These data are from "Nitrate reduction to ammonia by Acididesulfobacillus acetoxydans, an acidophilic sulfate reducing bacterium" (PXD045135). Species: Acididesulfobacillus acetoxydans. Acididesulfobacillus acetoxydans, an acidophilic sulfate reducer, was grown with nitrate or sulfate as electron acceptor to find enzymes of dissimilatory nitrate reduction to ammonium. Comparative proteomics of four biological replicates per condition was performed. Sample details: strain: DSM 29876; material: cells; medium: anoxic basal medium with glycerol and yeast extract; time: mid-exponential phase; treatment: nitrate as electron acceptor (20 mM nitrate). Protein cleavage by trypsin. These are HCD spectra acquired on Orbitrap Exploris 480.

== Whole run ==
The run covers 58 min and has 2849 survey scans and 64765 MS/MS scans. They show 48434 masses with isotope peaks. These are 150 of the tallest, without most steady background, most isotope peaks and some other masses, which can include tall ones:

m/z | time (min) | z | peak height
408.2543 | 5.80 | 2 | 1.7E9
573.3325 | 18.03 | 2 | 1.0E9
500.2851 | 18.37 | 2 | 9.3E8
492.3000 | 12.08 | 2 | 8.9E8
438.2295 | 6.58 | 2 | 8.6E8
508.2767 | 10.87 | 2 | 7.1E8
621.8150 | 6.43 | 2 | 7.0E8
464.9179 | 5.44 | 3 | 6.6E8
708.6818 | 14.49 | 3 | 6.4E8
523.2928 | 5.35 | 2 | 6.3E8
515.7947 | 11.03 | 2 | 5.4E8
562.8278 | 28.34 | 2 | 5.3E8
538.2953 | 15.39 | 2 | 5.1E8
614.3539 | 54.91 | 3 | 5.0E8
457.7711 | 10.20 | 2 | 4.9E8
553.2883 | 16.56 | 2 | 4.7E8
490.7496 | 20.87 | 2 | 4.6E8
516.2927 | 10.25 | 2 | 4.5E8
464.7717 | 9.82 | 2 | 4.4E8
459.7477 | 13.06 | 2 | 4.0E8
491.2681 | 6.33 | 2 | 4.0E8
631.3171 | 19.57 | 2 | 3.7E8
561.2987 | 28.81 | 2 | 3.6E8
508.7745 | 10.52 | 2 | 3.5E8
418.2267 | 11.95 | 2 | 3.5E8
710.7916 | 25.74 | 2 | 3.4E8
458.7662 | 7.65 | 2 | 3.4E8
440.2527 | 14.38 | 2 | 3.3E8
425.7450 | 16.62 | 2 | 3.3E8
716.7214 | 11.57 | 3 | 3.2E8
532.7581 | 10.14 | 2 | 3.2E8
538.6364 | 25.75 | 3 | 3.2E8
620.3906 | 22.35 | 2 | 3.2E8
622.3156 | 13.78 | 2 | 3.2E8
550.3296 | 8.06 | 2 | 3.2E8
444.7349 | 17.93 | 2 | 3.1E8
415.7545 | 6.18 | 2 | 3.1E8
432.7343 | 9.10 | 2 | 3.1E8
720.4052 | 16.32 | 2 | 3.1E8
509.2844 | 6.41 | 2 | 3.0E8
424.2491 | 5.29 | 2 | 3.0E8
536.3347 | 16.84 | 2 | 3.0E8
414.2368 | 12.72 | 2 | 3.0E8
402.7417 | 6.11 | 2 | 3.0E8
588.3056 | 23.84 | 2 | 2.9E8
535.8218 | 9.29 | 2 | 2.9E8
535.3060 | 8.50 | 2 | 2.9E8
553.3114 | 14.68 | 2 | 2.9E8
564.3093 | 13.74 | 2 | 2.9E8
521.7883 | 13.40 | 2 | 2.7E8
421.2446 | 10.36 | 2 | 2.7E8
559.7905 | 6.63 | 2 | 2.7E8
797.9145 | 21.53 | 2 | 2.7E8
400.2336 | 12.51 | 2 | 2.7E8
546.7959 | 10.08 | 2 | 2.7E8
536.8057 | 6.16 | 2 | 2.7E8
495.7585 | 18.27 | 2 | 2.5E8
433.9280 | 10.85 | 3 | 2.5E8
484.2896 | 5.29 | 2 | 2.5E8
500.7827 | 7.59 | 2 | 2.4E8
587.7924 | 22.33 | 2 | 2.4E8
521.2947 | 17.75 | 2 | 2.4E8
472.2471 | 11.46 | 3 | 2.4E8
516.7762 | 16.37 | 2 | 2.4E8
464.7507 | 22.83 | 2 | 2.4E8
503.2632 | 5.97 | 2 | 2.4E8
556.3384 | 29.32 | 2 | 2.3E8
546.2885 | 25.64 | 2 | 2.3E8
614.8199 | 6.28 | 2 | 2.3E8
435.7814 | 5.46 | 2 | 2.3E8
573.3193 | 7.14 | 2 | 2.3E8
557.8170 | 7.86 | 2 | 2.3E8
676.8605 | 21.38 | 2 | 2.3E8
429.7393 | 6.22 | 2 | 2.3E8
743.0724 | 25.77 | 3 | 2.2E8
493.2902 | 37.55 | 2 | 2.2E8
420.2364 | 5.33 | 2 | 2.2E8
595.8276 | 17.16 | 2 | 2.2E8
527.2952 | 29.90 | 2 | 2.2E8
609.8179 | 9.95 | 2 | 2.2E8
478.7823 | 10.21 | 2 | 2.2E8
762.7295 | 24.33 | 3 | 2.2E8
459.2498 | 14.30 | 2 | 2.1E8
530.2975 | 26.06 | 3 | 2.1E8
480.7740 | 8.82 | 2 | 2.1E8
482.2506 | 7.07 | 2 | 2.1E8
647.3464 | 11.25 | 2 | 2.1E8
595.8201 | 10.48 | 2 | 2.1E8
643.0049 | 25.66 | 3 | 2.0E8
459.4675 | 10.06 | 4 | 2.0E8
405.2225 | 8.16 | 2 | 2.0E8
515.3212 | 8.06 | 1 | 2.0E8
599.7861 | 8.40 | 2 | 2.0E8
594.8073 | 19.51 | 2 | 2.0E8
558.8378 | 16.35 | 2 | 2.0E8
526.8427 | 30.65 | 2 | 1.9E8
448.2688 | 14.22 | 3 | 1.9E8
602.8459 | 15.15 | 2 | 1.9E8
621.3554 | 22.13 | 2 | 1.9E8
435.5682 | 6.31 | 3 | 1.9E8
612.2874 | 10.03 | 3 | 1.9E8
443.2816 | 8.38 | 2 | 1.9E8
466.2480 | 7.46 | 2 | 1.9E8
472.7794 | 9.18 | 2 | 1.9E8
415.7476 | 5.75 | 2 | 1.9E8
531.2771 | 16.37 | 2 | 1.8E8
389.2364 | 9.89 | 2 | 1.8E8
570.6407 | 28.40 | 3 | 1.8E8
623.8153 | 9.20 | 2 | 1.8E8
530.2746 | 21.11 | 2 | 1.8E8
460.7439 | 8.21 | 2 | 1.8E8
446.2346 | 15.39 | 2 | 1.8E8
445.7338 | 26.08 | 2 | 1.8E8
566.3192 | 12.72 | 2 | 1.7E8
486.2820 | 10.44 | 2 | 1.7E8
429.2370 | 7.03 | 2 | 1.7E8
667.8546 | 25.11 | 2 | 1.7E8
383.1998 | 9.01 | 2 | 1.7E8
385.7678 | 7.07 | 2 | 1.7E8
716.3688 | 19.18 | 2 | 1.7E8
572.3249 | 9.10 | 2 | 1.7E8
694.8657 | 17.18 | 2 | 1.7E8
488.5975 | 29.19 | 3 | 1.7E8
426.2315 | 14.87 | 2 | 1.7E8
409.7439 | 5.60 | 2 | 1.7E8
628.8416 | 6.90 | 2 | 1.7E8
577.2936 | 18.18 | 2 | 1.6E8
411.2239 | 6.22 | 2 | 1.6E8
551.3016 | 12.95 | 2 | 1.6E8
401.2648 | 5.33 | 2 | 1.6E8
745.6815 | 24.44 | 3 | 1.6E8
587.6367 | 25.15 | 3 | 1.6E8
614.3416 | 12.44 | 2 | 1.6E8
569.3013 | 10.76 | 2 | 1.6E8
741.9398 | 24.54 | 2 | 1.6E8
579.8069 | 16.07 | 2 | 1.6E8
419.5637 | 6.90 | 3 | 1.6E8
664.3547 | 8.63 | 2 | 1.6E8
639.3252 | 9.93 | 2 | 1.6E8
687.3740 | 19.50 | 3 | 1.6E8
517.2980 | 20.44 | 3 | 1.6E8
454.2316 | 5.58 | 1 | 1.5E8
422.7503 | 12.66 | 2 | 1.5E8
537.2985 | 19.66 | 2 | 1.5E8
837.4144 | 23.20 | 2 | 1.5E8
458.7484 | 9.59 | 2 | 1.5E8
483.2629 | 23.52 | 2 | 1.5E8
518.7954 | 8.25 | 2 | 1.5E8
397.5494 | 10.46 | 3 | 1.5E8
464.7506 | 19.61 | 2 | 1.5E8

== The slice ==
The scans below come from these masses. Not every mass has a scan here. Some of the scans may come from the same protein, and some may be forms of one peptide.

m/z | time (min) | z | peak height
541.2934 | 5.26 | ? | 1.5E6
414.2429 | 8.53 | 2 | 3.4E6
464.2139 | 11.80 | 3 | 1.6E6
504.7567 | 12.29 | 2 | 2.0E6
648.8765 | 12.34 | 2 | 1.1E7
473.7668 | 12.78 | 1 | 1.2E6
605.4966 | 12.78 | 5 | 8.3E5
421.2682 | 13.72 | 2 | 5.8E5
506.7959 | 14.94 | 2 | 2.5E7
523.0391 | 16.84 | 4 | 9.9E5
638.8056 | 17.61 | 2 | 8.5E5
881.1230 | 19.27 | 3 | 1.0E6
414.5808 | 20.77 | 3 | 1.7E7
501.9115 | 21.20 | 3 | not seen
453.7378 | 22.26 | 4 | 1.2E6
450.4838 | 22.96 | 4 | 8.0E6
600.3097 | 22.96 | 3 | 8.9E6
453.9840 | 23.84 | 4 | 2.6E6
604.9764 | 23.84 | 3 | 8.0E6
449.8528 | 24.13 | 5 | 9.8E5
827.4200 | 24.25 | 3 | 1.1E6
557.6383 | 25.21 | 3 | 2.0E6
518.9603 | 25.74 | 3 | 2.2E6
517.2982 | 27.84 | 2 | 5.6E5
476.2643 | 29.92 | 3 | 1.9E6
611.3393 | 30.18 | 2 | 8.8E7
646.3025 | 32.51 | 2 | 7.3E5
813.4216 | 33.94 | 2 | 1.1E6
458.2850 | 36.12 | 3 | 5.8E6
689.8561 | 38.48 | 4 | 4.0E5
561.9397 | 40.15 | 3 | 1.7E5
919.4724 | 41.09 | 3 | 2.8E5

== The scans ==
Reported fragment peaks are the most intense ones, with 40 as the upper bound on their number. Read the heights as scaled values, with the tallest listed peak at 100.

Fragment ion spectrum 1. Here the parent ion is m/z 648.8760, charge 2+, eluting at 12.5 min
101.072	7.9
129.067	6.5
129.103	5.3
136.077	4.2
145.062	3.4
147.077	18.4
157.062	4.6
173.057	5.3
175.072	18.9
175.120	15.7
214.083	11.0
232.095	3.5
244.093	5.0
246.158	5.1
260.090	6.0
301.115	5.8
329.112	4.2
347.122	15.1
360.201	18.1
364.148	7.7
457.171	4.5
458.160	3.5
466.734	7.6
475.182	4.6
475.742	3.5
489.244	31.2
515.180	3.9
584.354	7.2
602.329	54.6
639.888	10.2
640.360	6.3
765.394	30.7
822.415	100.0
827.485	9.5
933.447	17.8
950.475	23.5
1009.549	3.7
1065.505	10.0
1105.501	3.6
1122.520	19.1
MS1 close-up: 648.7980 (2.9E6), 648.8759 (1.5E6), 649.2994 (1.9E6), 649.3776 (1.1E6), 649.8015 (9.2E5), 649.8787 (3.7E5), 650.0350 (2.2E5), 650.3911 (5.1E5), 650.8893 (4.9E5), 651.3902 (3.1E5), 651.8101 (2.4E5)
Candidate peptides:
1) EALRGPGSAAVIR: 0.90
Interpreted peaks: 822.415 b9-NH3, 175.120 y1, 827.485 y9, 584.354 y12++, 640.360 precursor-NH3++, 1009.549 b11
Probably co-isolated: SSGDQGYLENAR [z=2] - 175.072 b2, 232.095 b3, 246.158 y2, 347.122 b4, 360.201 y3, 475.182 b5, 489.244 y4, 602.329 y5, 765.394 y6, 950.475 y8, 1122.520 y10

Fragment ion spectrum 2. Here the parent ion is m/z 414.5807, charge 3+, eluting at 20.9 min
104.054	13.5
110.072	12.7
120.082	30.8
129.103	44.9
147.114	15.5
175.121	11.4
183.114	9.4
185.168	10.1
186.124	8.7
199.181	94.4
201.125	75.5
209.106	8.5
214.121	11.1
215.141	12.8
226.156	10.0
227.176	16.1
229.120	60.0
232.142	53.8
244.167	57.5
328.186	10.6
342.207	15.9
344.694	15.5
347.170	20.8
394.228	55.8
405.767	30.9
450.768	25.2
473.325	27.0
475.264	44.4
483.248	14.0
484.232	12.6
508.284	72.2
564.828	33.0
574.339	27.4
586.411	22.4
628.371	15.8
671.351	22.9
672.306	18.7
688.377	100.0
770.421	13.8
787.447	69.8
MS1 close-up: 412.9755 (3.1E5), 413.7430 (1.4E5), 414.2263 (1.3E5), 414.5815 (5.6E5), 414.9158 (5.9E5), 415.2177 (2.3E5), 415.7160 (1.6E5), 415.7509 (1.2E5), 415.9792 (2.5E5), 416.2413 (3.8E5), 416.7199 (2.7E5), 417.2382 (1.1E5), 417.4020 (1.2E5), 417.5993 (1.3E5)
Candidate peptides:
1) LLDIVNVKDGR: 0.99
Interpreted peaks: 688.377 y6, 199.181 a2, 201.125 int. LD-CO, 508.284 y9++, 787.447 y7, 229.120 int. LD, 394.228 y7++, 232.142 y2, 475.264 y4, 564.828 y10++, 574.339 y5, 450.768 y8++, 671.351 y6-NH3, 347.170 y3, 227.176 b2, 342.207 b3, 344.694 y6++, 770.421 y7-NH3, 175.121 y1, 214.121 int. VN, 186.124 int. VN-CO

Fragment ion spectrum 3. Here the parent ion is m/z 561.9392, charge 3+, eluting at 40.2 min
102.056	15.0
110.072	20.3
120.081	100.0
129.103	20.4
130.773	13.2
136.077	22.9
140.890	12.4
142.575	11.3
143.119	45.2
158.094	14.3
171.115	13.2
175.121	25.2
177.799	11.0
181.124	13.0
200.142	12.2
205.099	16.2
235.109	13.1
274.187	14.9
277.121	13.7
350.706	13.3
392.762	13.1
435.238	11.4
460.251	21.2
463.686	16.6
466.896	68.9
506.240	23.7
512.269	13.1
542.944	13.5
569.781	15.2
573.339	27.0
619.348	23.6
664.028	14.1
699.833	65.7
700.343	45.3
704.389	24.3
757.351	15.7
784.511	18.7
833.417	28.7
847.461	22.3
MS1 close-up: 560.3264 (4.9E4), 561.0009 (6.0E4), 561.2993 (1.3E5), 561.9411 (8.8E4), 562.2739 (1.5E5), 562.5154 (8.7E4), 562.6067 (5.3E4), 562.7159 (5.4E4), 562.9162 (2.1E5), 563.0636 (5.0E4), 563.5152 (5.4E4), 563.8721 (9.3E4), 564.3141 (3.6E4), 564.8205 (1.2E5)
Candidate peptides:
1) GLDPYDINIEELVR and a calcium ion in place of two protons (+37.947 Da), position not fixed by the fragments: 0.40
Interpreted peaks: 466.896 y11+++, 699.833 y11++, 143.119 a2, 175.121 y1, 136.077 immonium Y, 757.351 y12++, 569.781 y9++, 102.056 immonium E, 274.187 y2, 158.094 y1-NH3, 171.115 b2, 512.269 y8++

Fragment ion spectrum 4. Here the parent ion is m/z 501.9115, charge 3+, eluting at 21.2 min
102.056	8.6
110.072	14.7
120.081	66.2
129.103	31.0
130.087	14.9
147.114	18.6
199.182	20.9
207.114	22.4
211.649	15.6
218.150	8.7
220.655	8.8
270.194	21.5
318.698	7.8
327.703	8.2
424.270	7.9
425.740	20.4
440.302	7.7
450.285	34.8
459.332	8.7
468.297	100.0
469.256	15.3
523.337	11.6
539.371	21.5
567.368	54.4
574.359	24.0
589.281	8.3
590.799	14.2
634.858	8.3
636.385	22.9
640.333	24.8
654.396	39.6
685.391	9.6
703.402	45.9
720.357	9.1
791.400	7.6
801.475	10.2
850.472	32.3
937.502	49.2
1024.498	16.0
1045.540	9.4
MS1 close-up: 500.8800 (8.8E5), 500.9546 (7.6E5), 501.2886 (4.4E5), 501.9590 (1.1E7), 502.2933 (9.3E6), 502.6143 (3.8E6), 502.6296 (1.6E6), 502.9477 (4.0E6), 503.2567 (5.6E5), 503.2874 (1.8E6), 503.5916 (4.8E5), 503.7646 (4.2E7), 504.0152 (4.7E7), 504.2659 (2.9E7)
Candidate peptides:
1) YAHPDLFAGHYGR: 0.55
Interpreted peaks: 120.081 immonium F, 207.114 a2, 110.072 immonium H, 589.281 y5

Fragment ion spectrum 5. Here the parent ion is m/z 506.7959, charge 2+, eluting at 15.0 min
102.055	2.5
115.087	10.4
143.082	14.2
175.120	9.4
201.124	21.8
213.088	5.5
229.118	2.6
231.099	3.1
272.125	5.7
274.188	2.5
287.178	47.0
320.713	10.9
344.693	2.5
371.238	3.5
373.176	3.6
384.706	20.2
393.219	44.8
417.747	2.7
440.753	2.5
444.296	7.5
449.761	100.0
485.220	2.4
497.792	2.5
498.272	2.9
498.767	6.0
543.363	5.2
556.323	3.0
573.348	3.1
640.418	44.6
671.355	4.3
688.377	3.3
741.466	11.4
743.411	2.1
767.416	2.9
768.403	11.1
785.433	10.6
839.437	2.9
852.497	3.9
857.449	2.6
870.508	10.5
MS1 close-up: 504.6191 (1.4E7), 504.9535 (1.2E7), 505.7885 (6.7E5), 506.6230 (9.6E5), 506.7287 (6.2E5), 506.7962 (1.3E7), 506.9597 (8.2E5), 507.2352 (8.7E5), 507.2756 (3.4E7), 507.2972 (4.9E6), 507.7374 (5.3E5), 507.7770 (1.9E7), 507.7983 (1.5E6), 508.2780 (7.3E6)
Candidate peptides:
1) AAETPVGIVR: 0.99
Interpreted peaks: 640.418 y6, 143.082 b2, 741.466 y7, 320.713 y6++, 870.508 y8, 115.087 a2, 175.120 y1, 444.296 y4, 272.125 b3, 543.363 y5, 852.497 y8-H2O, 373.176 b4, 371.238 y7++, 274.188 y2, 497.792 precursor-H2O++, 102.055 immonium E

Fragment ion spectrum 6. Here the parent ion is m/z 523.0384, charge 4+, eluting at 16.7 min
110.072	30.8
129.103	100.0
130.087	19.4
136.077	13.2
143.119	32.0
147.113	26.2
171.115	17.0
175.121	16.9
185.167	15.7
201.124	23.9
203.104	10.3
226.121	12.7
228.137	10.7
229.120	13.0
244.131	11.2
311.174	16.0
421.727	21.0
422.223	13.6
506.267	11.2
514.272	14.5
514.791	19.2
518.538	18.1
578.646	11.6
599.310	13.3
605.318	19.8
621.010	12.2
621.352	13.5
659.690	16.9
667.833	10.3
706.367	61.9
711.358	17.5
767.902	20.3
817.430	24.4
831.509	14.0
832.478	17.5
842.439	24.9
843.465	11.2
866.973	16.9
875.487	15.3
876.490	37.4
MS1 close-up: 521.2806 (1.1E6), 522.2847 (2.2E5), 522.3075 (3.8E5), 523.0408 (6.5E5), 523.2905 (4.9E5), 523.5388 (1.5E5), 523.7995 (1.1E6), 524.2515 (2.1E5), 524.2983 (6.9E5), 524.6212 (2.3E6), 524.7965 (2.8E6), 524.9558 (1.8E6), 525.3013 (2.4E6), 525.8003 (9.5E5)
Candidate peptides:
1) IDKVVLSHGHYDHTGGLLK: 0.90
Interpreted peaks: 129.103 y1-H2O, 110.072 immonium H, 147.113 y1, 817.430 y15++, 201.124 a2, 767.902 y14++, 130.087 y1-NH3, 518.538 precursor-H2O++++, 711.358 y13++, 866.973 y16++, 875.487 b8-NH3, 599.310 y11++, 136.077 immonium Y, 229.120 b2, 621.010 y17+++, 228.137 int. GGL, 667.833 y12++

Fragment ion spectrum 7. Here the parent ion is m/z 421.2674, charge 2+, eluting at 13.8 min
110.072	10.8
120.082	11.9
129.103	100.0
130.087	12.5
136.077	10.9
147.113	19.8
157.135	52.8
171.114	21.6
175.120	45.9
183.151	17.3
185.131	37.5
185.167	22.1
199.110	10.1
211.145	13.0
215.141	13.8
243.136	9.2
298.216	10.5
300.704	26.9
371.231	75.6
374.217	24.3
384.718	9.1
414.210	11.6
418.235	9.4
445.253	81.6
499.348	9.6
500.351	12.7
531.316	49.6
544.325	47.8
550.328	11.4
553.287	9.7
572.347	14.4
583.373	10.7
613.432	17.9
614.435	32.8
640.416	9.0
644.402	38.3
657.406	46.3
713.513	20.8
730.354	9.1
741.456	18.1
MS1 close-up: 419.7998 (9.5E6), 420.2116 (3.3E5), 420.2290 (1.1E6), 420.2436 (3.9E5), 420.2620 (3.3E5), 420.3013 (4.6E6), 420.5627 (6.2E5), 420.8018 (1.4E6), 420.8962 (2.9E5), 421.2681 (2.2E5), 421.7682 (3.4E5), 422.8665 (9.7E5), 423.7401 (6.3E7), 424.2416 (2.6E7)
Candidate peptides:
1) AILVAGAAR: 0.99
Interpreted peaks: 445.253 y5, 157.135 a2, 544.325 y6, 657.406 y7, 175.120 y1, 185.131 b2, 374.217 y4, 298.216 b3

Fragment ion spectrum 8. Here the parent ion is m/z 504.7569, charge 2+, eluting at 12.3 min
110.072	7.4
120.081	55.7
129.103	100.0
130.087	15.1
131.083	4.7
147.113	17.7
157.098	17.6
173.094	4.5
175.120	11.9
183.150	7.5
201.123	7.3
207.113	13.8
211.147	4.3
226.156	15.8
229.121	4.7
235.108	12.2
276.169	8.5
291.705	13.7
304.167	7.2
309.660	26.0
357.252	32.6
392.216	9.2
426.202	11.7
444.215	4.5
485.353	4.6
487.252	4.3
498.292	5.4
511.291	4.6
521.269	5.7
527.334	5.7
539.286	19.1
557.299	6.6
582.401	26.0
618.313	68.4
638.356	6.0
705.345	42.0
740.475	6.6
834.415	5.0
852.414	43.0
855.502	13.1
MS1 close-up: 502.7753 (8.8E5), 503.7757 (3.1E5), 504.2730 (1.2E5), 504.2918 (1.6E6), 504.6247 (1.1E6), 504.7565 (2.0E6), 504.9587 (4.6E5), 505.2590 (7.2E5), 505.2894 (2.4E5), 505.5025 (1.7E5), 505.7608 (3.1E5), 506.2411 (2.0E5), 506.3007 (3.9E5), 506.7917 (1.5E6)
Candidate peptides:
1) GVFSPESSAK: 0.99
Interpreted peaks: 129.103 a2, 618.313 y6, 120.081 immonium F, 852.414 y8, 705.345 y7, 309.660 y6++, 147.113 y1, 157.098 b2, 130.087 y1-NH3, 207.113 int. FS-CO, 235.108 int. FS, 392.216 y4, 276.169 a3, 201.123 y2-NH3, 304.167 b3
Probably co-isolated: EAKDLVDSAPKPIK [z=3] - 357.252 y3, 444.215 b4, 557.299 b5, 582.401 y5, 740.475 y7, 855.502 y8

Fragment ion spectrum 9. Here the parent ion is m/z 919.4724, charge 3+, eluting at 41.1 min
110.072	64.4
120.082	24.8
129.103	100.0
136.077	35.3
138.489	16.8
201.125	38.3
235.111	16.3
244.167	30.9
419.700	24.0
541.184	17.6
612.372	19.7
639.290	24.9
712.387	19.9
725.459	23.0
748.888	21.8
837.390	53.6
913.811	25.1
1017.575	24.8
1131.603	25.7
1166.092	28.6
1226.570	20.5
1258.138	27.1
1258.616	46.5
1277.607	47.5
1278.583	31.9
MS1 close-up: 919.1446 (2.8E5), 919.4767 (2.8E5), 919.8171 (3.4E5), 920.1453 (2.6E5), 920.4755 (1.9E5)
Candidate peptides:
1) KIGVDVILVDAQDLPDLDPESPDHR: 0.60
Interpreted peaks: 110.072 immonium H, 837.390 y7, 1277.607 y11, 1258.138 y23++, 913.811 precursor-NH3+++, 639.290 y11++, 725.459 b7, 612.372 b6

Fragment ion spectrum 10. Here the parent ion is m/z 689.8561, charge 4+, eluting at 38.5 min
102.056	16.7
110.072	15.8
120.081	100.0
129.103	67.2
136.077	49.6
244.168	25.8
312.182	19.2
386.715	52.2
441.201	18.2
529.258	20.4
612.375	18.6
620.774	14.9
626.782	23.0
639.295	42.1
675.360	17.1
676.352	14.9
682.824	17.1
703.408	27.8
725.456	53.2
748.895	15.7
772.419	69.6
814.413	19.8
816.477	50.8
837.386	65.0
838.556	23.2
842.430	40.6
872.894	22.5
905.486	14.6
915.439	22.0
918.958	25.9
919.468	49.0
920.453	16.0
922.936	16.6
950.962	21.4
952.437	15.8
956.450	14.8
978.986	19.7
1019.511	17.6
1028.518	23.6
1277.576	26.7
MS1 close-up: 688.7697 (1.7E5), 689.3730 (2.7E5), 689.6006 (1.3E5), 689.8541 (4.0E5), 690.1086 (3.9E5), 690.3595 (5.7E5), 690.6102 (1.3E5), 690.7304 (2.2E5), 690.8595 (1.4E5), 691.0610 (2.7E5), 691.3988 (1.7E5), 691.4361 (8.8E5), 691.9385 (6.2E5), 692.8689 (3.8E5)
Candidate peptides:
1) KIGVDVILVDAQDLPDLDPESPDHR: 0.90
Interpreted peaks: 837.386 y7, 725.456 b7, 639.295 y11++, 1277.576 y11, 838.556 b8, 950.962 y17-H2O++, 312.182 y2, 612.375 b6, 441.201 int. DLPD, 675.360 b13-NH3++, 102.056 immonium E, 110.072 immonium H

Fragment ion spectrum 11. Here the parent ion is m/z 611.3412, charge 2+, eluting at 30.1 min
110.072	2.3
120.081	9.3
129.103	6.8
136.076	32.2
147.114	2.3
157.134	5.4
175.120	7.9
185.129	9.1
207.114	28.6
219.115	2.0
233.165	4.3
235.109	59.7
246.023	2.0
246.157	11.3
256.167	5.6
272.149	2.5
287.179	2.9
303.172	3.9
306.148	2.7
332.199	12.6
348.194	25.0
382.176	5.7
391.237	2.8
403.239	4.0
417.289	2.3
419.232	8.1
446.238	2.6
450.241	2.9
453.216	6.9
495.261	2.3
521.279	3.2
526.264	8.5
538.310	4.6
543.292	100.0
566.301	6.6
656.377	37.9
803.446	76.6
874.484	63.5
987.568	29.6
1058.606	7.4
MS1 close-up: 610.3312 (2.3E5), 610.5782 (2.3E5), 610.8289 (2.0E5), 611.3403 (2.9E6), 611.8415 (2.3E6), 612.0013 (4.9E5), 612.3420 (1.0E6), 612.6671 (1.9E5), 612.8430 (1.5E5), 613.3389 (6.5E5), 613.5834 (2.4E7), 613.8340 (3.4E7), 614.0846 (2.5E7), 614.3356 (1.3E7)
Candidate peptides:
1) YALAFIPAEAR: 0.99
Interpreted peaks: 543.292 y5, 803.446 y7, 874.484 y8, 235.109 b2, 656.377 y6, 136.076 immonium Y, 987.568 y9, 207.114 a2, 348.194 b3, 332.199 int. LAF, 246.157 y2, 120.081 immonium F, 185.129 int. AL, 526.264 y5-NH3, 419.232 b4, 175.120 y1, 1058.606 y10, 566.301 b5, 256.167 int. ALA, 157.134 int. AL-CO, 403.239 int. ALAF, 391.237 a4, 446.238 y4, 272.149 y5++, 219.115 int. AF

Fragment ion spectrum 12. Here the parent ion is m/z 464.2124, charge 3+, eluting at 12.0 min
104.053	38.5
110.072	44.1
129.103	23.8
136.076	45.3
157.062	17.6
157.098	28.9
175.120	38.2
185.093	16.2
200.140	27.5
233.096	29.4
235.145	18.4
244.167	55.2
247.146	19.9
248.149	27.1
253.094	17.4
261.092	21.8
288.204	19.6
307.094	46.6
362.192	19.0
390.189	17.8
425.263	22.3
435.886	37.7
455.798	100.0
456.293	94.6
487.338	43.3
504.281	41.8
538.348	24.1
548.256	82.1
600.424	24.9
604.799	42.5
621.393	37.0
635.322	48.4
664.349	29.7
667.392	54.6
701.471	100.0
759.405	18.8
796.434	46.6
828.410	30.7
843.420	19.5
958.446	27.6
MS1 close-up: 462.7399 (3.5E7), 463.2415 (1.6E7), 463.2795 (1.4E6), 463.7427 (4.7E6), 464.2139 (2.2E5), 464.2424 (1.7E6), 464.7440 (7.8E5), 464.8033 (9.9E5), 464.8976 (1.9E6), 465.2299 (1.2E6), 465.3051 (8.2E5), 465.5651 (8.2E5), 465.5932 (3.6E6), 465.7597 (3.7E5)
Candidate peptides:
1) SDEYTMKEYPK: 0.60
Interpreted peaks: 244.167 y2, 136.076 immonium Y, 104.053 immonium M, 129.103 y1-H2O

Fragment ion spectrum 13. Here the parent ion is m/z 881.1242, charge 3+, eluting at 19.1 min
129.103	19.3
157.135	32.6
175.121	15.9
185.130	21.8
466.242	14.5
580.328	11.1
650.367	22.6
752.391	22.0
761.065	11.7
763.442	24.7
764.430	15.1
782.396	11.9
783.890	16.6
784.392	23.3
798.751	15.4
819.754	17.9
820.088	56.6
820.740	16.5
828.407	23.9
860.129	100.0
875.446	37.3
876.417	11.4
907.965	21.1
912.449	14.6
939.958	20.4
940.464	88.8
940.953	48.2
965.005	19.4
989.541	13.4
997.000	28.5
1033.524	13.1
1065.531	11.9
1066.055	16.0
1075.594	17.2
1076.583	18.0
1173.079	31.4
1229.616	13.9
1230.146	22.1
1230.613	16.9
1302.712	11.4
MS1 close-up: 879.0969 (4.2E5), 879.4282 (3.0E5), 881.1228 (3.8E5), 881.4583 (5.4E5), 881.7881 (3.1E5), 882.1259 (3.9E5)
Candidate peptides:
1) AIIGGTHLGPASPEQQQKTM[Oxidation]EYLR: 0.90
Interpreted peaks: 875.446 precursor-NH3+++, 157.135 a2, 763.442 b8, 828.407 y6, 784.392 y12++ isotope, 650.367 b7, 185.130 b2, 907.965 y16-CH4SO++, 939.958 y16++, 819.754 y22+++, 1075.594 b12, 783.890 y12++, 175.121 y1

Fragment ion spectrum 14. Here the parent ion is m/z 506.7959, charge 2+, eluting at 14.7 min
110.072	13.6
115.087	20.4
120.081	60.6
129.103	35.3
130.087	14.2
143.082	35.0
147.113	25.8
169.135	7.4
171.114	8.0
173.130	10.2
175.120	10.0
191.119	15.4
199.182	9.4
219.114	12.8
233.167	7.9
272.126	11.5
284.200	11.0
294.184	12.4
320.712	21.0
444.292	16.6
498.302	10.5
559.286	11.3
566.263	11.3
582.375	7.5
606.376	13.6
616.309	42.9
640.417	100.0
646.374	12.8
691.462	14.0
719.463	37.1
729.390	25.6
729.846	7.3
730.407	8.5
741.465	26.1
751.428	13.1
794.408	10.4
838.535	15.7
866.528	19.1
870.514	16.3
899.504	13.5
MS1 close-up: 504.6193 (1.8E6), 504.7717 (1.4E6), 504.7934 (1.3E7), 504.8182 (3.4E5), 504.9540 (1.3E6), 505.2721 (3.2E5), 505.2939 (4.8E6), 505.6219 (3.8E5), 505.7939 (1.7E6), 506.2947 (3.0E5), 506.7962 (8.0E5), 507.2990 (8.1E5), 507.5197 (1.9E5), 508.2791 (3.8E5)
The same precursor as scan 5 and at about the same time. Shared peaks include that scan's b2, b3, y1, y4, y6, y6++, y7 and y8.
Candidate peptides:
1) AAETPVGIVR: 0.99
Interpreted peaks: 640.417 y6, 143.082 b2, 741.465 y7, 320.712 y6++, 115.087 a2, 444.292 y4, 870.514 y8, 272.126 b3, 175.120 y1

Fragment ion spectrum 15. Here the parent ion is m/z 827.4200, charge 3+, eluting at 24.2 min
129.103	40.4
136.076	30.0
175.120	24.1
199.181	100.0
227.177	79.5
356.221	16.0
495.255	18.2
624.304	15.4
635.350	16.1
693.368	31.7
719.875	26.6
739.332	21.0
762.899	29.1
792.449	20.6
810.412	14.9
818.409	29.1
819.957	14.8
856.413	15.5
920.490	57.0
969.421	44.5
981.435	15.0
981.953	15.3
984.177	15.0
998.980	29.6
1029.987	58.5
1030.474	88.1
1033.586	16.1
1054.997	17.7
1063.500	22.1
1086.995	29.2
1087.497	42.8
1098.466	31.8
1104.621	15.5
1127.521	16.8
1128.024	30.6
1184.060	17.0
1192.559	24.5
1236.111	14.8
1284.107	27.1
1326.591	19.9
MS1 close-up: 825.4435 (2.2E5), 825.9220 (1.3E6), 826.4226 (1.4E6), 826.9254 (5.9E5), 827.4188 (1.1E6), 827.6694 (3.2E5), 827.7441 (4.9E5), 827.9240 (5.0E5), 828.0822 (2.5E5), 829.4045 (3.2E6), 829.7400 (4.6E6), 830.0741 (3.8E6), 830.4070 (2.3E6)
Candidate peptides:
1) LLEQGTDGKLVDIETEDEYQGK: 0.90
Interpreted peaks: 199.181 a2, 227.177 b2, 969.421 y8, 129.103 y1-H2O, 1098.466 y9, 1128.024 y20++ isotope, 136.076 immonium Y, 998.980 y18++, 739.332 y6, 1326.591 y11, 495.255 y4, 1184.060 y21++, 1127.521 y20++, 635.350 b12++, 356.221 b3, 624.304 y5

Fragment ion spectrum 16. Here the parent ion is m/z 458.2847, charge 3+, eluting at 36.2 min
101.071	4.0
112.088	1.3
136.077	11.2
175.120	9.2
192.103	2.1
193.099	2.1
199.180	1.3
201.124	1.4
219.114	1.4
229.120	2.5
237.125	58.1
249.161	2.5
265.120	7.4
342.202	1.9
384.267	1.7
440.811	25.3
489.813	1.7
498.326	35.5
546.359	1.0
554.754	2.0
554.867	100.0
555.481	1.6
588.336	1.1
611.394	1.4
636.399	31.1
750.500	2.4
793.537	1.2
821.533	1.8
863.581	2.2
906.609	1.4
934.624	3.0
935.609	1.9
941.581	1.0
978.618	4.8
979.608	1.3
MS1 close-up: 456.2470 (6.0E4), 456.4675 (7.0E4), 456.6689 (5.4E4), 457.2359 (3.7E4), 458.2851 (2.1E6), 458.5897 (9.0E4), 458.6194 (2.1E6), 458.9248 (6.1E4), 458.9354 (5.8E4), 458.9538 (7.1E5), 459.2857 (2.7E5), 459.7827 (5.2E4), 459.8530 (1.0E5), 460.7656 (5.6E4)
Candidate peptides:
1) TYIDLIRPLLR: 0.99
Interpreted peaks: 554.867 y9++, 237.125 a2, 498.326 y8++, 636.399 y10++, 440.811 y7++, 136.077 immonium Y, 175.120 y1, 265.120 b2, 978.618 y8-NH3, 229.120 int. ID, 750.500 y6-NH3, 863.581 y7-NH3, 342.202 int. IDL, 489.813 y8-NH3++, 384.267 y6++, 201.124 int. ID-CO, 112.088 immonium R-NH3

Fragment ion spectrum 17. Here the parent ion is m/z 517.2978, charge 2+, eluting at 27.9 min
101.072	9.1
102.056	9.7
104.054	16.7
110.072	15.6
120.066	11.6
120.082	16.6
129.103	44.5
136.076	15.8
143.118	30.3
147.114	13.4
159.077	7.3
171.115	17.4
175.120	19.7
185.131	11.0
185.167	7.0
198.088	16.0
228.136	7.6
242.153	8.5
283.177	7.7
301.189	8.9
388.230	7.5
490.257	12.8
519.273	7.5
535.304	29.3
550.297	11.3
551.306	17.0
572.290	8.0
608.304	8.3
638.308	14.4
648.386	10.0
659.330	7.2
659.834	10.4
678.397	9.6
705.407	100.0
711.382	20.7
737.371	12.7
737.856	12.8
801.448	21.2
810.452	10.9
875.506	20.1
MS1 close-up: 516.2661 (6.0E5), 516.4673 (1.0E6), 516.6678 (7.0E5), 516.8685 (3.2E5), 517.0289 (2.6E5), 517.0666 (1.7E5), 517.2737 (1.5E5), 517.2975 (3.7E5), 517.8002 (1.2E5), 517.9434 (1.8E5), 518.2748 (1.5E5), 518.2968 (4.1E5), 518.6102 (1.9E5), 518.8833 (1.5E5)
Candidate peptides:
1) GTGIGLFNVR: 0.99
Interpreted peaks: 705.407 y6, 535.304 y4, 801.448 y7-NH3, 875.506 y8, 175.120 y1, 120.082 immonium F, 198.088 b3-H2O, 648.386 y5, 228.136 int. GIG, 388.230 y3, 159.077 b2

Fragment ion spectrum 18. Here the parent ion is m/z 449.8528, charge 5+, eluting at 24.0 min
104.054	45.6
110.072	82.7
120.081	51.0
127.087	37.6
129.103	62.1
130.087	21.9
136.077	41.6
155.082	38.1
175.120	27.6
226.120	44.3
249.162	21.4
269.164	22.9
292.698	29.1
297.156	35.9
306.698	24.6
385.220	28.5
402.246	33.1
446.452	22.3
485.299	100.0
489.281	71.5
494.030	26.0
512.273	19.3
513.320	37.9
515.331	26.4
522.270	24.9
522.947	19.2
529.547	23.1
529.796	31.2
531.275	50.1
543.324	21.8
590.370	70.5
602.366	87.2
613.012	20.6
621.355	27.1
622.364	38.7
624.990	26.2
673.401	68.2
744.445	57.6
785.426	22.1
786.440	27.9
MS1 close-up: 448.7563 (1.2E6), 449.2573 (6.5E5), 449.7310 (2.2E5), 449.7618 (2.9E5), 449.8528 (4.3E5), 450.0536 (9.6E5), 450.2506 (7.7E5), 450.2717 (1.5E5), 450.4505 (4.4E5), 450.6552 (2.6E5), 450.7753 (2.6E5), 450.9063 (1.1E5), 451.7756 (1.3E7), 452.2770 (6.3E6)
Candidate peptides:
1) RIDKVVLSHGHYDHTGGLLK: 0.90
Interpreted peaks: 110.072 immonium H, 129.103 y1-H2O, 136.077 immonium Y, 513.320 b4, 127.087 b2-NH3++, 385.220 b3, 624.990 b17+++, 306.698 b5++, 446.452 precursor-NH3^5, 130.087 y1-NH3, 512.273 y14+++

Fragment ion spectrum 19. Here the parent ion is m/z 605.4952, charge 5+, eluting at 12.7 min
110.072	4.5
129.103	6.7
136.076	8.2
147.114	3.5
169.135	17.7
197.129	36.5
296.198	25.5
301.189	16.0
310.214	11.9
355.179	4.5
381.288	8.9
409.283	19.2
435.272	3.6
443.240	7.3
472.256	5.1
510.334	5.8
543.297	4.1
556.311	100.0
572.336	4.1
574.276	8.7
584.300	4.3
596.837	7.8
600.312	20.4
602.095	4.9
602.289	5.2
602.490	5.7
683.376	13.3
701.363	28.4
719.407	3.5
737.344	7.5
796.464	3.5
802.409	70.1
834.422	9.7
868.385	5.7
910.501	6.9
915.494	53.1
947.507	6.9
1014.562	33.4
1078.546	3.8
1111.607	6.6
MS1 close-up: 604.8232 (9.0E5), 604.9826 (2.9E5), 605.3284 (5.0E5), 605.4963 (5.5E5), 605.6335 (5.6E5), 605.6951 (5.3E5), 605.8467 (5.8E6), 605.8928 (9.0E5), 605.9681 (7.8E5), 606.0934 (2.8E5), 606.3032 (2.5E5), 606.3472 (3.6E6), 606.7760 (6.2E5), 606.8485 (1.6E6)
Candidate peptides:
1) RAGSAPKDQAQDQETHGGATSSAAEHFLR: 0.60
Interpreted peaks: 574.276 b16+++, 443.240 b5, 602.095 precursor-NH3^5, 110.072 immonium H, 355.179 b4-NH3, 572.336 y4, 435.272 y3
Probably co-isolated: VPVITTGAGNPGK [z=2] - 147.114 y1, 197.129 b2, 296.198 b3, 301.189 y3, 409.283 b4, 472.256 y5, 510.334 b5, 543.297 y6, 600.312 y7, 701.363 y8, 796.464 b9, 802.409 y9, 910.501 b10, 915.494 y10, 1014.562 y11

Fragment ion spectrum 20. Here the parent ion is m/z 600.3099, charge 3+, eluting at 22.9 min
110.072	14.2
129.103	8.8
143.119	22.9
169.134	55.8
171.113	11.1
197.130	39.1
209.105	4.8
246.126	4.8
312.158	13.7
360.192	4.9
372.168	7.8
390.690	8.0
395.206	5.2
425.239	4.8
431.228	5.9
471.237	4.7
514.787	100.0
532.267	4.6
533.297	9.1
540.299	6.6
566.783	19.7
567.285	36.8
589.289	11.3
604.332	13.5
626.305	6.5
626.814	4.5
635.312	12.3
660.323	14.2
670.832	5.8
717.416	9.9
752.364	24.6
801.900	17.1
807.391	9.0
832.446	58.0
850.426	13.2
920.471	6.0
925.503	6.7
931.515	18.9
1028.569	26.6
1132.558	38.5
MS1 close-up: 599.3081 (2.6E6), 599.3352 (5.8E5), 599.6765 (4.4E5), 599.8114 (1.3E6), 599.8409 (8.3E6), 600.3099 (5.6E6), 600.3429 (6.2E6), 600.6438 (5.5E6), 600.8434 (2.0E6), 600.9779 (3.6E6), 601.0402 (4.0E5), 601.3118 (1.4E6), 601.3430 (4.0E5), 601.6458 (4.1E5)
Candidate peptides:
1) VPVYAHPDLFAGHYGR: 0.99
Interpreted peaks: 169.134 a2, 197.130 b2, 1132.558 y10, 567.285 y15+++, 752.364 y13++, 566.783 y10++, 801.900 y14++, 660.323 y6, 110.072 immonium H, 850.426 y15++, 635.312 y11++, 589.289 y5, 807.391 y7, 372.168 int. YAH, 626.305 y11-H2O++, 920.471 y8, 431.228 int. PVYA, 670.832 y12++, 395.206 y3, 360.192 int. PVY, 209.105 int. AH, 471.237 int. VYAH, 532.267 y4
Probably co-isolated: AVPVDLASGIEK [z=2] - 171.113 b2, 533.297 y5, 604.332 y6, 717.416 y7, 832.446 y8, 931.515 y9, 1028.569 y10

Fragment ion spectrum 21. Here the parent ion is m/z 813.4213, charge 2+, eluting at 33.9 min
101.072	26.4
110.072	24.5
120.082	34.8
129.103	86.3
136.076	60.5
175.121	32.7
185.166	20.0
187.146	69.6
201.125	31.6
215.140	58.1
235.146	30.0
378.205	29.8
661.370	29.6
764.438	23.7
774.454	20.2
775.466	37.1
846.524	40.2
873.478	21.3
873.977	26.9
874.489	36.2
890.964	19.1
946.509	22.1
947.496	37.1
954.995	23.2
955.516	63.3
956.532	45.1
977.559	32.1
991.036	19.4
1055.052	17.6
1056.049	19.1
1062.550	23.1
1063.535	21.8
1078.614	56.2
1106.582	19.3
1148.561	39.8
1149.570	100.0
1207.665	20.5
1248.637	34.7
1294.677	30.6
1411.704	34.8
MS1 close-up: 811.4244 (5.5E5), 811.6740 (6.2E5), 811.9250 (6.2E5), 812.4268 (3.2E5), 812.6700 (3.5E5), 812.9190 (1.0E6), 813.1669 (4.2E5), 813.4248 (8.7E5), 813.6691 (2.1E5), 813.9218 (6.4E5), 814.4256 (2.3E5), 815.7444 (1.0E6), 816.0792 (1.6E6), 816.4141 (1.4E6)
Candidate peptides:
1) TIYVSDGDLPIFER as its M+1 isotope: 0.99
Interpreted peaks: 1149.570 y10 isotope, 187.146 a2, 136.076 immonium Y, 215.140 b2, 1148.561 y10, 120.082 immonium F, 175.121 y1, 378.205 b3, 661.370 y5, 946.509 y8, 774.454 y6

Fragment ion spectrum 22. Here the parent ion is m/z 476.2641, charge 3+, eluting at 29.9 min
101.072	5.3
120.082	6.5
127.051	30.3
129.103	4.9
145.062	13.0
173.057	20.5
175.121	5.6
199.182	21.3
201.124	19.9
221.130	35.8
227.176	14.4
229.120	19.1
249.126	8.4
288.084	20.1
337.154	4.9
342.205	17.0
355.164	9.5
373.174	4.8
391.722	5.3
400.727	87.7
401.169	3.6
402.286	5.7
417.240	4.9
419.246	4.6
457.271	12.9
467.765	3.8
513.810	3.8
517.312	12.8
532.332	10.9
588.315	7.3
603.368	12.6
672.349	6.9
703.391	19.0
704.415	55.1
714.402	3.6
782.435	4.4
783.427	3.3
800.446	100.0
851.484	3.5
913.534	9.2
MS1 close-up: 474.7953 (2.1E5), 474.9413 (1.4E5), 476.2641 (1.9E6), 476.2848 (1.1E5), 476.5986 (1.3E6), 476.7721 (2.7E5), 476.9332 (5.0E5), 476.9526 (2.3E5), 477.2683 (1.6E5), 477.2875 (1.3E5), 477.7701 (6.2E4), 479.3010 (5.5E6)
Candidate peptides:
1) GDDILIPWDRVK: 0.99
Interpreted peaks: 800.446 y6, 400.727 y6++, 199.182 int. IL-CO, 173.057 b2, 288.084 b3, 201.124 int. DI-CO, 229.120 int. DI, 703.391 y5, 342.205 int. DIL, 227.176 int. IL, 145.062 a2, 457.271 y7++, 517.312 y4, 913.534 y7, 402.286 y3, 391.722 y6-H2O++, 129.103 y1-H2O, 373.174 a4, 782.435 y6-H2O, 513.810 y8++, 401.169 b4, 783.427 y6-NH3

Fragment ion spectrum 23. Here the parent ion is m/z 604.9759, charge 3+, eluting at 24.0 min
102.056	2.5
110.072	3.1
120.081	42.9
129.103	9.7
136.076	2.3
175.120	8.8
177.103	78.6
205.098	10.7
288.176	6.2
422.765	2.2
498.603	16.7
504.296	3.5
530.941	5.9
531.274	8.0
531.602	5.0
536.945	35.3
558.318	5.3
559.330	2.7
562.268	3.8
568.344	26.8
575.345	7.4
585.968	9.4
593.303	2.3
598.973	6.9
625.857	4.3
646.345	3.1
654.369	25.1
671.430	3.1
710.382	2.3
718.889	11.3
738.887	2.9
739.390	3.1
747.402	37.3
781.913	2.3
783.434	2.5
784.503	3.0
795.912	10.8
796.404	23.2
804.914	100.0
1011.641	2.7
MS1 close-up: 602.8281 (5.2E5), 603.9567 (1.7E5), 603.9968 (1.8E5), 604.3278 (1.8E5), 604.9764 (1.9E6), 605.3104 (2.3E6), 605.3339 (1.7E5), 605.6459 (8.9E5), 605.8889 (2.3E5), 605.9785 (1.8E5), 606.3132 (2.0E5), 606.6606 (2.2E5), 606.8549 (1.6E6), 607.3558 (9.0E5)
Candidate peptides:
1) GFN[Deamidated]GEGDKYLGVPFRR: 0.99
Interpreted peaks: 804.914 y14++, 177.103 a2, 120.081 immonium F, 747.402 y13++, 536.945 y14+++, 568.344 y9++, 654.369 y11++, 796.404 y14-NH3++, 498.603 y13+++, 718.889 y12++, 795.912 y14-H2O++, 205.098 b2, 585.968 y15+++, 175.120 y1, 575.345 y4, 598.973 precursor-H2O+++, 288.176 y4++, 558.318 y4-NH3, 625.857 y10++, 504.296 y8++, 739.390 y13-NH3++ isotope, 738.887 y13-NH3++, 102.056 immonium E, 136.076 immonium Y, 710.382 y12-NH3++, 422.765 y7++

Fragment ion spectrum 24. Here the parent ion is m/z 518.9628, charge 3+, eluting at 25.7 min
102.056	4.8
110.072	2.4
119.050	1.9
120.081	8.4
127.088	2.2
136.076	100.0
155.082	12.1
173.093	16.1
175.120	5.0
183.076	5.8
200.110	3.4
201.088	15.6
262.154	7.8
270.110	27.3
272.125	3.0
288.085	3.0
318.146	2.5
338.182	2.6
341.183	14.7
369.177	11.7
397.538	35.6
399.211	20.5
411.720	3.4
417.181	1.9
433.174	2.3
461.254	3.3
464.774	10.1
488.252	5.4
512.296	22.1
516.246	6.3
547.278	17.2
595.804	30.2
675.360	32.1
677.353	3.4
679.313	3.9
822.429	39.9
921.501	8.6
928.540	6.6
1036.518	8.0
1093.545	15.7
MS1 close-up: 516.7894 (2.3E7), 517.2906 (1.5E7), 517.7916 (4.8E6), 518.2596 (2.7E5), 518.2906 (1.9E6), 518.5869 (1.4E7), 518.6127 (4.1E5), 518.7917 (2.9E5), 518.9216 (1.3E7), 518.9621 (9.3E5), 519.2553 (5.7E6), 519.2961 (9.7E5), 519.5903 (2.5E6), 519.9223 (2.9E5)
Relative to scan 22, the neutral mass is about 128.10 Da heavier. The peaks in common include scan 22's b3. Shifted by that mass, divided by the ion's charge: that scan's y6 to 928.540 (y7 here), y6++ to 464.774 (y7++ here).
Candidate peptides:
1) GDDILIPWDRVKK: 0.60
Interpreted peaks: 464.774 y7++, 928.540 y7, 288.085 b3

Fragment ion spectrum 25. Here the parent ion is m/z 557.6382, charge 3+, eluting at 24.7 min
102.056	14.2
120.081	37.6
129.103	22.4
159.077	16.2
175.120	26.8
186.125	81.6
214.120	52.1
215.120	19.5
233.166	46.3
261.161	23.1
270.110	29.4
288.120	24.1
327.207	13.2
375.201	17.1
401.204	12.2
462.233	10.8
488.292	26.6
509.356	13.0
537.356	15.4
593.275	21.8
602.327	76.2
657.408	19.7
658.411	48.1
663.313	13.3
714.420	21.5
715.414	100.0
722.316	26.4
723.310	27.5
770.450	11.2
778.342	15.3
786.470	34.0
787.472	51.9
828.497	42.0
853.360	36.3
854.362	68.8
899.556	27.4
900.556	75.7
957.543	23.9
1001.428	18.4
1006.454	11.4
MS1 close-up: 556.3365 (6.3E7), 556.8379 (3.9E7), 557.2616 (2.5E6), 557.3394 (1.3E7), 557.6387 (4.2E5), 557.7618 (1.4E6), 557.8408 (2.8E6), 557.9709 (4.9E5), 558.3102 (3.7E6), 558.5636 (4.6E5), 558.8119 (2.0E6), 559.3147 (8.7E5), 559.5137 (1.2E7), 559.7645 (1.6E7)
Candidate peptides:
1) RLGPIKDLDLDMER: 0.90
Interpreted peaks: 175.120 y1, 537.356 b5, 778.342 y6, 102.056 immonium E, 663.313 y5, 509.356 a5, 1006.454 y8
Probably co-isolated: ASELLNLAER [z=2] - 159.077 b2, 288.120 b3, 375.201 y3, 401.204 b4, 602.327 y5, 715.414 y6, 828.497 y7, 957.543 y8

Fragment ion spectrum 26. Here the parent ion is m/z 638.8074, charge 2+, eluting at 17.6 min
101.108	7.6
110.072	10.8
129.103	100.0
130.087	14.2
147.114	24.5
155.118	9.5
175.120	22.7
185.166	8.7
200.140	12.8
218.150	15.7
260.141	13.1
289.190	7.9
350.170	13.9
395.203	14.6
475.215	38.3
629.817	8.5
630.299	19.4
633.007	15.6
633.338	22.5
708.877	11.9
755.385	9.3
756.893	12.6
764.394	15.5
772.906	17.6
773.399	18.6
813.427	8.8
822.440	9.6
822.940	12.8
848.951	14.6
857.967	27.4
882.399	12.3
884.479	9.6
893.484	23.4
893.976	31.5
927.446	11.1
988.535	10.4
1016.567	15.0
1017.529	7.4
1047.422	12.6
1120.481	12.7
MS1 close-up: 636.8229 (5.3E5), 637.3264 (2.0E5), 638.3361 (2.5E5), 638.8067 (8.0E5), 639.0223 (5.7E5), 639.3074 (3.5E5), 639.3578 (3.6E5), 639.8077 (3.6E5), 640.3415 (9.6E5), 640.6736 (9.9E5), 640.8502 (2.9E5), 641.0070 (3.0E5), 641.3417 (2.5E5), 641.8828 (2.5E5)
Candidate peptides:
1) KHEM[Oxidation]EAPQYK: 0.25
Interpreted peaks: 129.103 y1-H2O, 475.215 b8-H2O++, 147.114 y1, 630.299 precursor-NH3++, 395.203 b3, 130.087 y1-NH3, 882.399 y7, 110.072 immonium H, 101.108 a1

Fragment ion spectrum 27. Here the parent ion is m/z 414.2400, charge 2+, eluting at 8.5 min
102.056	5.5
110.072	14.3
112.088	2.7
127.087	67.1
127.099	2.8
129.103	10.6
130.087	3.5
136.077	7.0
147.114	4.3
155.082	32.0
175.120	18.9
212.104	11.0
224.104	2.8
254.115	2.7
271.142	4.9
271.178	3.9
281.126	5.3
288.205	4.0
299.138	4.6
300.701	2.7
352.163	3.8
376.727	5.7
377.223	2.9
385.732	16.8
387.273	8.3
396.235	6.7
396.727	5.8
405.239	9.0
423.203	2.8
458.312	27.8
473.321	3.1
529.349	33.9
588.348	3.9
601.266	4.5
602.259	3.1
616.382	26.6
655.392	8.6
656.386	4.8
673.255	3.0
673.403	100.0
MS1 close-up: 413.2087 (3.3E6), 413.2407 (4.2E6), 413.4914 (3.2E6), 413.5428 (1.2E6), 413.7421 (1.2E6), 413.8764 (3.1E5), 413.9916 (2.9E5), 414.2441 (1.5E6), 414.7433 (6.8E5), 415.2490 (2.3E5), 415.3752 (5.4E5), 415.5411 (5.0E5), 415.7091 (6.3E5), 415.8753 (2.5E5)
Candidate peptides:
1) GPGSAAVIR: 0.90
Interpreted peaks: 673.403 y7, 127.087 a2, 529.349 y5, 155.082 b2, 458.312 y4, 616.382 y6, 175.120 y1, 385.732 y8++, 212.104 b3, 405.239 precursor-H2O++, 655.392 y7-H2O, 387.273 y3, 376.727 y8-H2O++, 281.126 b4-H2O, 271.142 a4, 299.138 b4, 288.205 y2, 271.178 y2-NH3, 352.163 b5-H2O, 423.203 b6-H2O, 112.088 immonium R-NH3

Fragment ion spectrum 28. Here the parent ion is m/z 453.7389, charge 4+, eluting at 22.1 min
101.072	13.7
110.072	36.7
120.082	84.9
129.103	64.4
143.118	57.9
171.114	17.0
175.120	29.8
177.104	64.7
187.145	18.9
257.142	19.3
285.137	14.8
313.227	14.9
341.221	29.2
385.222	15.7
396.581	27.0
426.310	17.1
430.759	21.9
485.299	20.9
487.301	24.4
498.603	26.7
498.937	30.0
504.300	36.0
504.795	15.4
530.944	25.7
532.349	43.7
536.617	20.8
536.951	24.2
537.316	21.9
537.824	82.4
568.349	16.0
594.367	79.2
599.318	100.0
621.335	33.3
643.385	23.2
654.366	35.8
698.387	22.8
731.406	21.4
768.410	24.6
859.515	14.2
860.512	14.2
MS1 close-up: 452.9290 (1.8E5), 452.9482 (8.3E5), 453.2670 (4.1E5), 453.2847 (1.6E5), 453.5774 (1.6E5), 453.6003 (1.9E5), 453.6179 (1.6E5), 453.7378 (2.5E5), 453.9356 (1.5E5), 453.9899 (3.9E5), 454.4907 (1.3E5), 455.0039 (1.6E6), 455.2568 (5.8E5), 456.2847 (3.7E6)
Relative to scan 23, the neutral mass is about 0.98 Da lighter. Shared peaks include that scan's y1, y8++, y9++, y11++ and y13+++. Shifted by that mass, divided by the ion's charge: scan 23's y14+++ to 536.617.
Candidate peptides:
1) GFNGEGDKYLGVPFRR: 0.90
Interpreted peaks: 120.082 immonium F, 177.104 a2, 504.300 y8++, 654.366 y11++, 498.937 y13+++ isotope, 175.120 y1, 498.603 y13+++, 536.951 y14+++ isotope, 536.617 y14+++, 568.349 y9++

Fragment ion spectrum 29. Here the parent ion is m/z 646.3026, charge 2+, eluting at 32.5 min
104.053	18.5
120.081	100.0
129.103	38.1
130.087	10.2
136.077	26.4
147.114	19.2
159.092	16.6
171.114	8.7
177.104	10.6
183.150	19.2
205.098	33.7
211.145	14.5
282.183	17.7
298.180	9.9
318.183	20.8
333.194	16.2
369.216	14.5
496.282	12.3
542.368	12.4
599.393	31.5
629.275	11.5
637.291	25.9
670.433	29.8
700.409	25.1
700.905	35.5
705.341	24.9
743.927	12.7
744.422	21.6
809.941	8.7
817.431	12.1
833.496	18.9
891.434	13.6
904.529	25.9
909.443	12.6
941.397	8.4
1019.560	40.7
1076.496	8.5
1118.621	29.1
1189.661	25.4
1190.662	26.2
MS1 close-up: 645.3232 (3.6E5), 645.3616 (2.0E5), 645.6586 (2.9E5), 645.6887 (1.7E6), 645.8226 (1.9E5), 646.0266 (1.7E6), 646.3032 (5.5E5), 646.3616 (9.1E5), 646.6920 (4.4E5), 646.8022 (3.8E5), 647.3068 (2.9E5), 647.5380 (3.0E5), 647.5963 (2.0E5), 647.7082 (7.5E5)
Candidate peptides:
1) QSANWGEWWK: 0.90
Interpreted peaks: 129.103 y1-H2O, 637.291 precursor-H2O++, 705.341 y5, 147.114 y1, 159.092 immonium W, 333.194 y2, 130.087 y1-NH3, 1076.496 y8, 941.397 b8-H2O

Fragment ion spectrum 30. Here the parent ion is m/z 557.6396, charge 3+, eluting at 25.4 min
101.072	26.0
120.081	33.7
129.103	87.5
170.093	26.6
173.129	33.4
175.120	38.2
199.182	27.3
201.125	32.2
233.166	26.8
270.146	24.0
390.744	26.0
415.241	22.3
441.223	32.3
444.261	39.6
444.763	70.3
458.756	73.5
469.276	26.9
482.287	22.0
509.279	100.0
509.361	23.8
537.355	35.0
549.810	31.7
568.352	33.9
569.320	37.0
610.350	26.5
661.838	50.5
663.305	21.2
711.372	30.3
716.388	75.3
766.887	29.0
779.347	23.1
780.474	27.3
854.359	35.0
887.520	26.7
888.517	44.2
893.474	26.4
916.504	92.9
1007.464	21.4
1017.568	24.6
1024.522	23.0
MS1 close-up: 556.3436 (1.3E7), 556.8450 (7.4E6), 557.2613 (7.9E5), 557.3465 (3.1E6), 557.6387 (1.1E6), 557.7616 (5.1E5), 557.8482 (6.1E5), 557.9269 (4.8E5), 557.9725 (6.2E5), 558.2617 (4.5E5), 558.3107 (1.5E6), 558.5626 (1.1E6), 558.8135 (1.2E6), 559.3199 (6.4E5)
Same precursor as scan 25. Shared peaks include that scan's b5, y1 and y5.
Candidate peptides:
1) RLGPIKDLDLDMER: 0.90
Interpreted peaks: 175.120 y1, 537.355 b5, 780.474 b7, 610.350 b11-NH3++, 390.744 b7++, 509.361 a5, 663.305 y5

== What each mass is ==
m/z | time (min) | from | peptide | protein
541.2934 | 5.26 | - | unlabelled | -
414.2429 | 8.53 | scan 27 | GPGSAAVIR | Cobalt-precorrin-3B C(17)-methyltransferase (A0A8S0XC25)
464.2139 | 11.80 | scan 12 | SDEYTMKEYPK (uncertain) | EXLDI protein (A0A8S0WWL7), if the peptide is right
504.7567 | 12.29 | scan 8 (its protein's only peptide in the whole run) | GVFSPESSAK | hutI (rests on one peptide)
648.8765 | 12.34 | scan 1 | EALRGPGSAAVIR | Cobalt-precorrin-3B C(17)-methyltransferase (A0A8S0XC25)
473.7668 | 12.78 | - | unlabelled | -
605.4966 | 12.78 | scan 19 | RAGSAPKDQAQDQETHGGATSSAAEHFLR (uncertain) | YvlB/LiaX N-terminal domain-containing protein (A0A8S0WLK9), if the peptide is right
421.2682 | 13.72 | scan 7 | AILVAGAAR | Sporulation protein, YlmC/YmxH (A0A8S0W563)
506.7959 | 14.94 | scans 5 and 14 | AAETPVGIVR | Cobalt-precorrin-3B C(17)-methyltransferase (A0A8S0XC25)
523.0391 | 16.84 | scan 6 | IDKVVLSHGHYDHTGGLLK | Metallo-beta-lactamase super protein (A0A8S0WLJ8)
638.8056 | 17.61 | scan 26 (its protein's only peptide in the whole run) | KHEM[Oxidation]EAPQYK (only a guess) | Uncharacterized protein (A0A8S0X6R3), if the peptide is right (rests on one peptide)
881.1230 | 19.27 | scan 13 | AIIGGTHLGPASPEQQQKTM[Oxidation]EYLR | Metallo-beta-lactamase super protein (A0A8S0WLJ8)
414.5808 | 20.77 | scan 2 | LLDIVNVKDGR | Sporulation protein, YlmC/YmxH (A0A8S0W563)
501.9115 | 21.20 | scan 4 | YAHPDLFAGHYGR (uncertain) | Metallo-beta-lactamase super protein (A0A8S0WLJ8), if the peptide is right
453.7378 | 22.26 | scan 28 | GFNGEGDKYLGVPFRR | Metallo-beta-lactamase super protein (A0A8S0WLJ8)
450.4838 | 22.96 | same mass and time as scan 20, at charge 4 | VPVYAHPDLFAGHYGR | Metallo-beta-lactamase super protein (A0A8S0WLJ8)
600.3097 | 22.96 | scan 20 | VPVYAHPDLFAGHYGR | Metallo-beta-lactamase super protein (A0A8S0WLJ8)
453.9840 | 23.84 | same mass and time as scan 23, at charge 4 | GFN[Deamidated]GEGDKYLGVPFRR | Metallo-beta-lactamase super protein (A0A8S0WLJ8)
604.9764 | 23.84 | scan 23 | GFN[Deamidated]GEGDKYLGVPFRR | Metallo-beta-lactamase super protein (A0A8S0WLJ8)
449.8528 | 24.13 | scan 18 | RIDKVVLSHGHYDHTGGLLK | Metallo-beta-lactamase super protein (A0A8S0WLJ8)
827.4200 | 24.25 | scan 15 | LLEQGTDGKLVDIETEDEYQGK | YvlB/LiaX N-terminal domain-containing protein (A0A8S0WLK9)
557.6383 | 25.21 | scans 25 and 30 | RLGPIKDLDLDMER | Sporulation protein, YlmC/YmxH (A0A8S0W563)
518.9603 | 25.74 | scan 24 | GDDILIPWDRVKK (uncertain) | Sporulation protein, YlmC/YmxH (A0A8S0W563), if the peptide is right
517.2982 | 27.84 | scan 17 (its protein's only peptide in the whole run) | GTGIGLFNVR | histidine kinase (A0A8S0WNQ8) (rests on one peptide)
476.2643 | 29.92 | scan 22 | GDDILIPWDRVK | Sporulation protein, YlmC/YmxH (A0A8S0W563)
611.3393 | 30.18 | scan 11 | YALAFIPAEAR | YvlB/LiaX N-terminal domain-containing protein (A0A8S0WLK9)
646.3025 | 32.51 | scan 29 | QSANWGEWWK | EXLDI protein (A0A8S0WWL7)
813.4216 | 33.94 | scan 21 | TIYVSDGDLPIFER as its M+1 isotope | EXLDI protein (A0A8S0WWL7)
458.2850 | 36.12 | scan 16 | TYIDLIRPLLR | Cobalt-precorrin-3B C(17)-methyltransferase (A0A8S0XC25)
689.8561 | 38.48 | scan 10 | KIGVDVILVDAQDLPDLDPESPDHR | Sporulation protein, YlmC/YmxH (A0A8S0W563)
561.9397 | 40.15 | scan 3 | GLDPYDINIEELVR + a calcium ion in place of two protons (+37.947 Da) (site open) (only a guess) | YvlB/LiaX N-terminal domain-containing protein (A0A8S0WLK9), if the peptide is right
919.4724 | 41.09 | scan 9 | KIGVDVILVDAQDLPDLDPESPDHR (uncertain) | Sporulation protein, YlmC/YmxH (A0A8S0W563), if the peptide is right

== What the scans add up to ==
- Scans 1, 5, 14, 16 and 27: 4 peptides of Cobalt-precorrin-3B C(17)-methyltransferase (DEACI_2577, A0A8S0XC25). These scans cover residues 20-30 and 169-191 of its 229 residues.
- Scans 2, 7, 10, 22, 25 and 30: 5 peptides of Sporulation protein, YlmC/YmxH (DEACI_0179, A0A8S0W563). These scans cover residues 8-32, 37-45 and 55-91 of its 91 residues. Scans 9 and 24 may belong here too.
- Scans 6, 13, 18, 20, 23 and 28: 5 peptides of Metallo-beta-lactamase super protein (DEACI_0683, A0A8S0WLJ8). These scans cover residues 59-78, 86-117 and 215-238 of its 278 residues. Scan 4 may belong here too.
- Scans 11 and 15: 2 peptides of YvlB/LiaX N-terminal domain-containing protein (DEACI_0703, A0A8S0WLK9). These scans cover residues 102-112 and 133-154 of its 162 residues. Scans 3 and 19 may belong here too.
- Scans 21 and 29: 2 peptides of EXLDI protein (DEACI_1024, A0A8S0WWL7). These scans cover residues 5-18 and 125-134 of its 207 residues. Scan 12 may belong here too.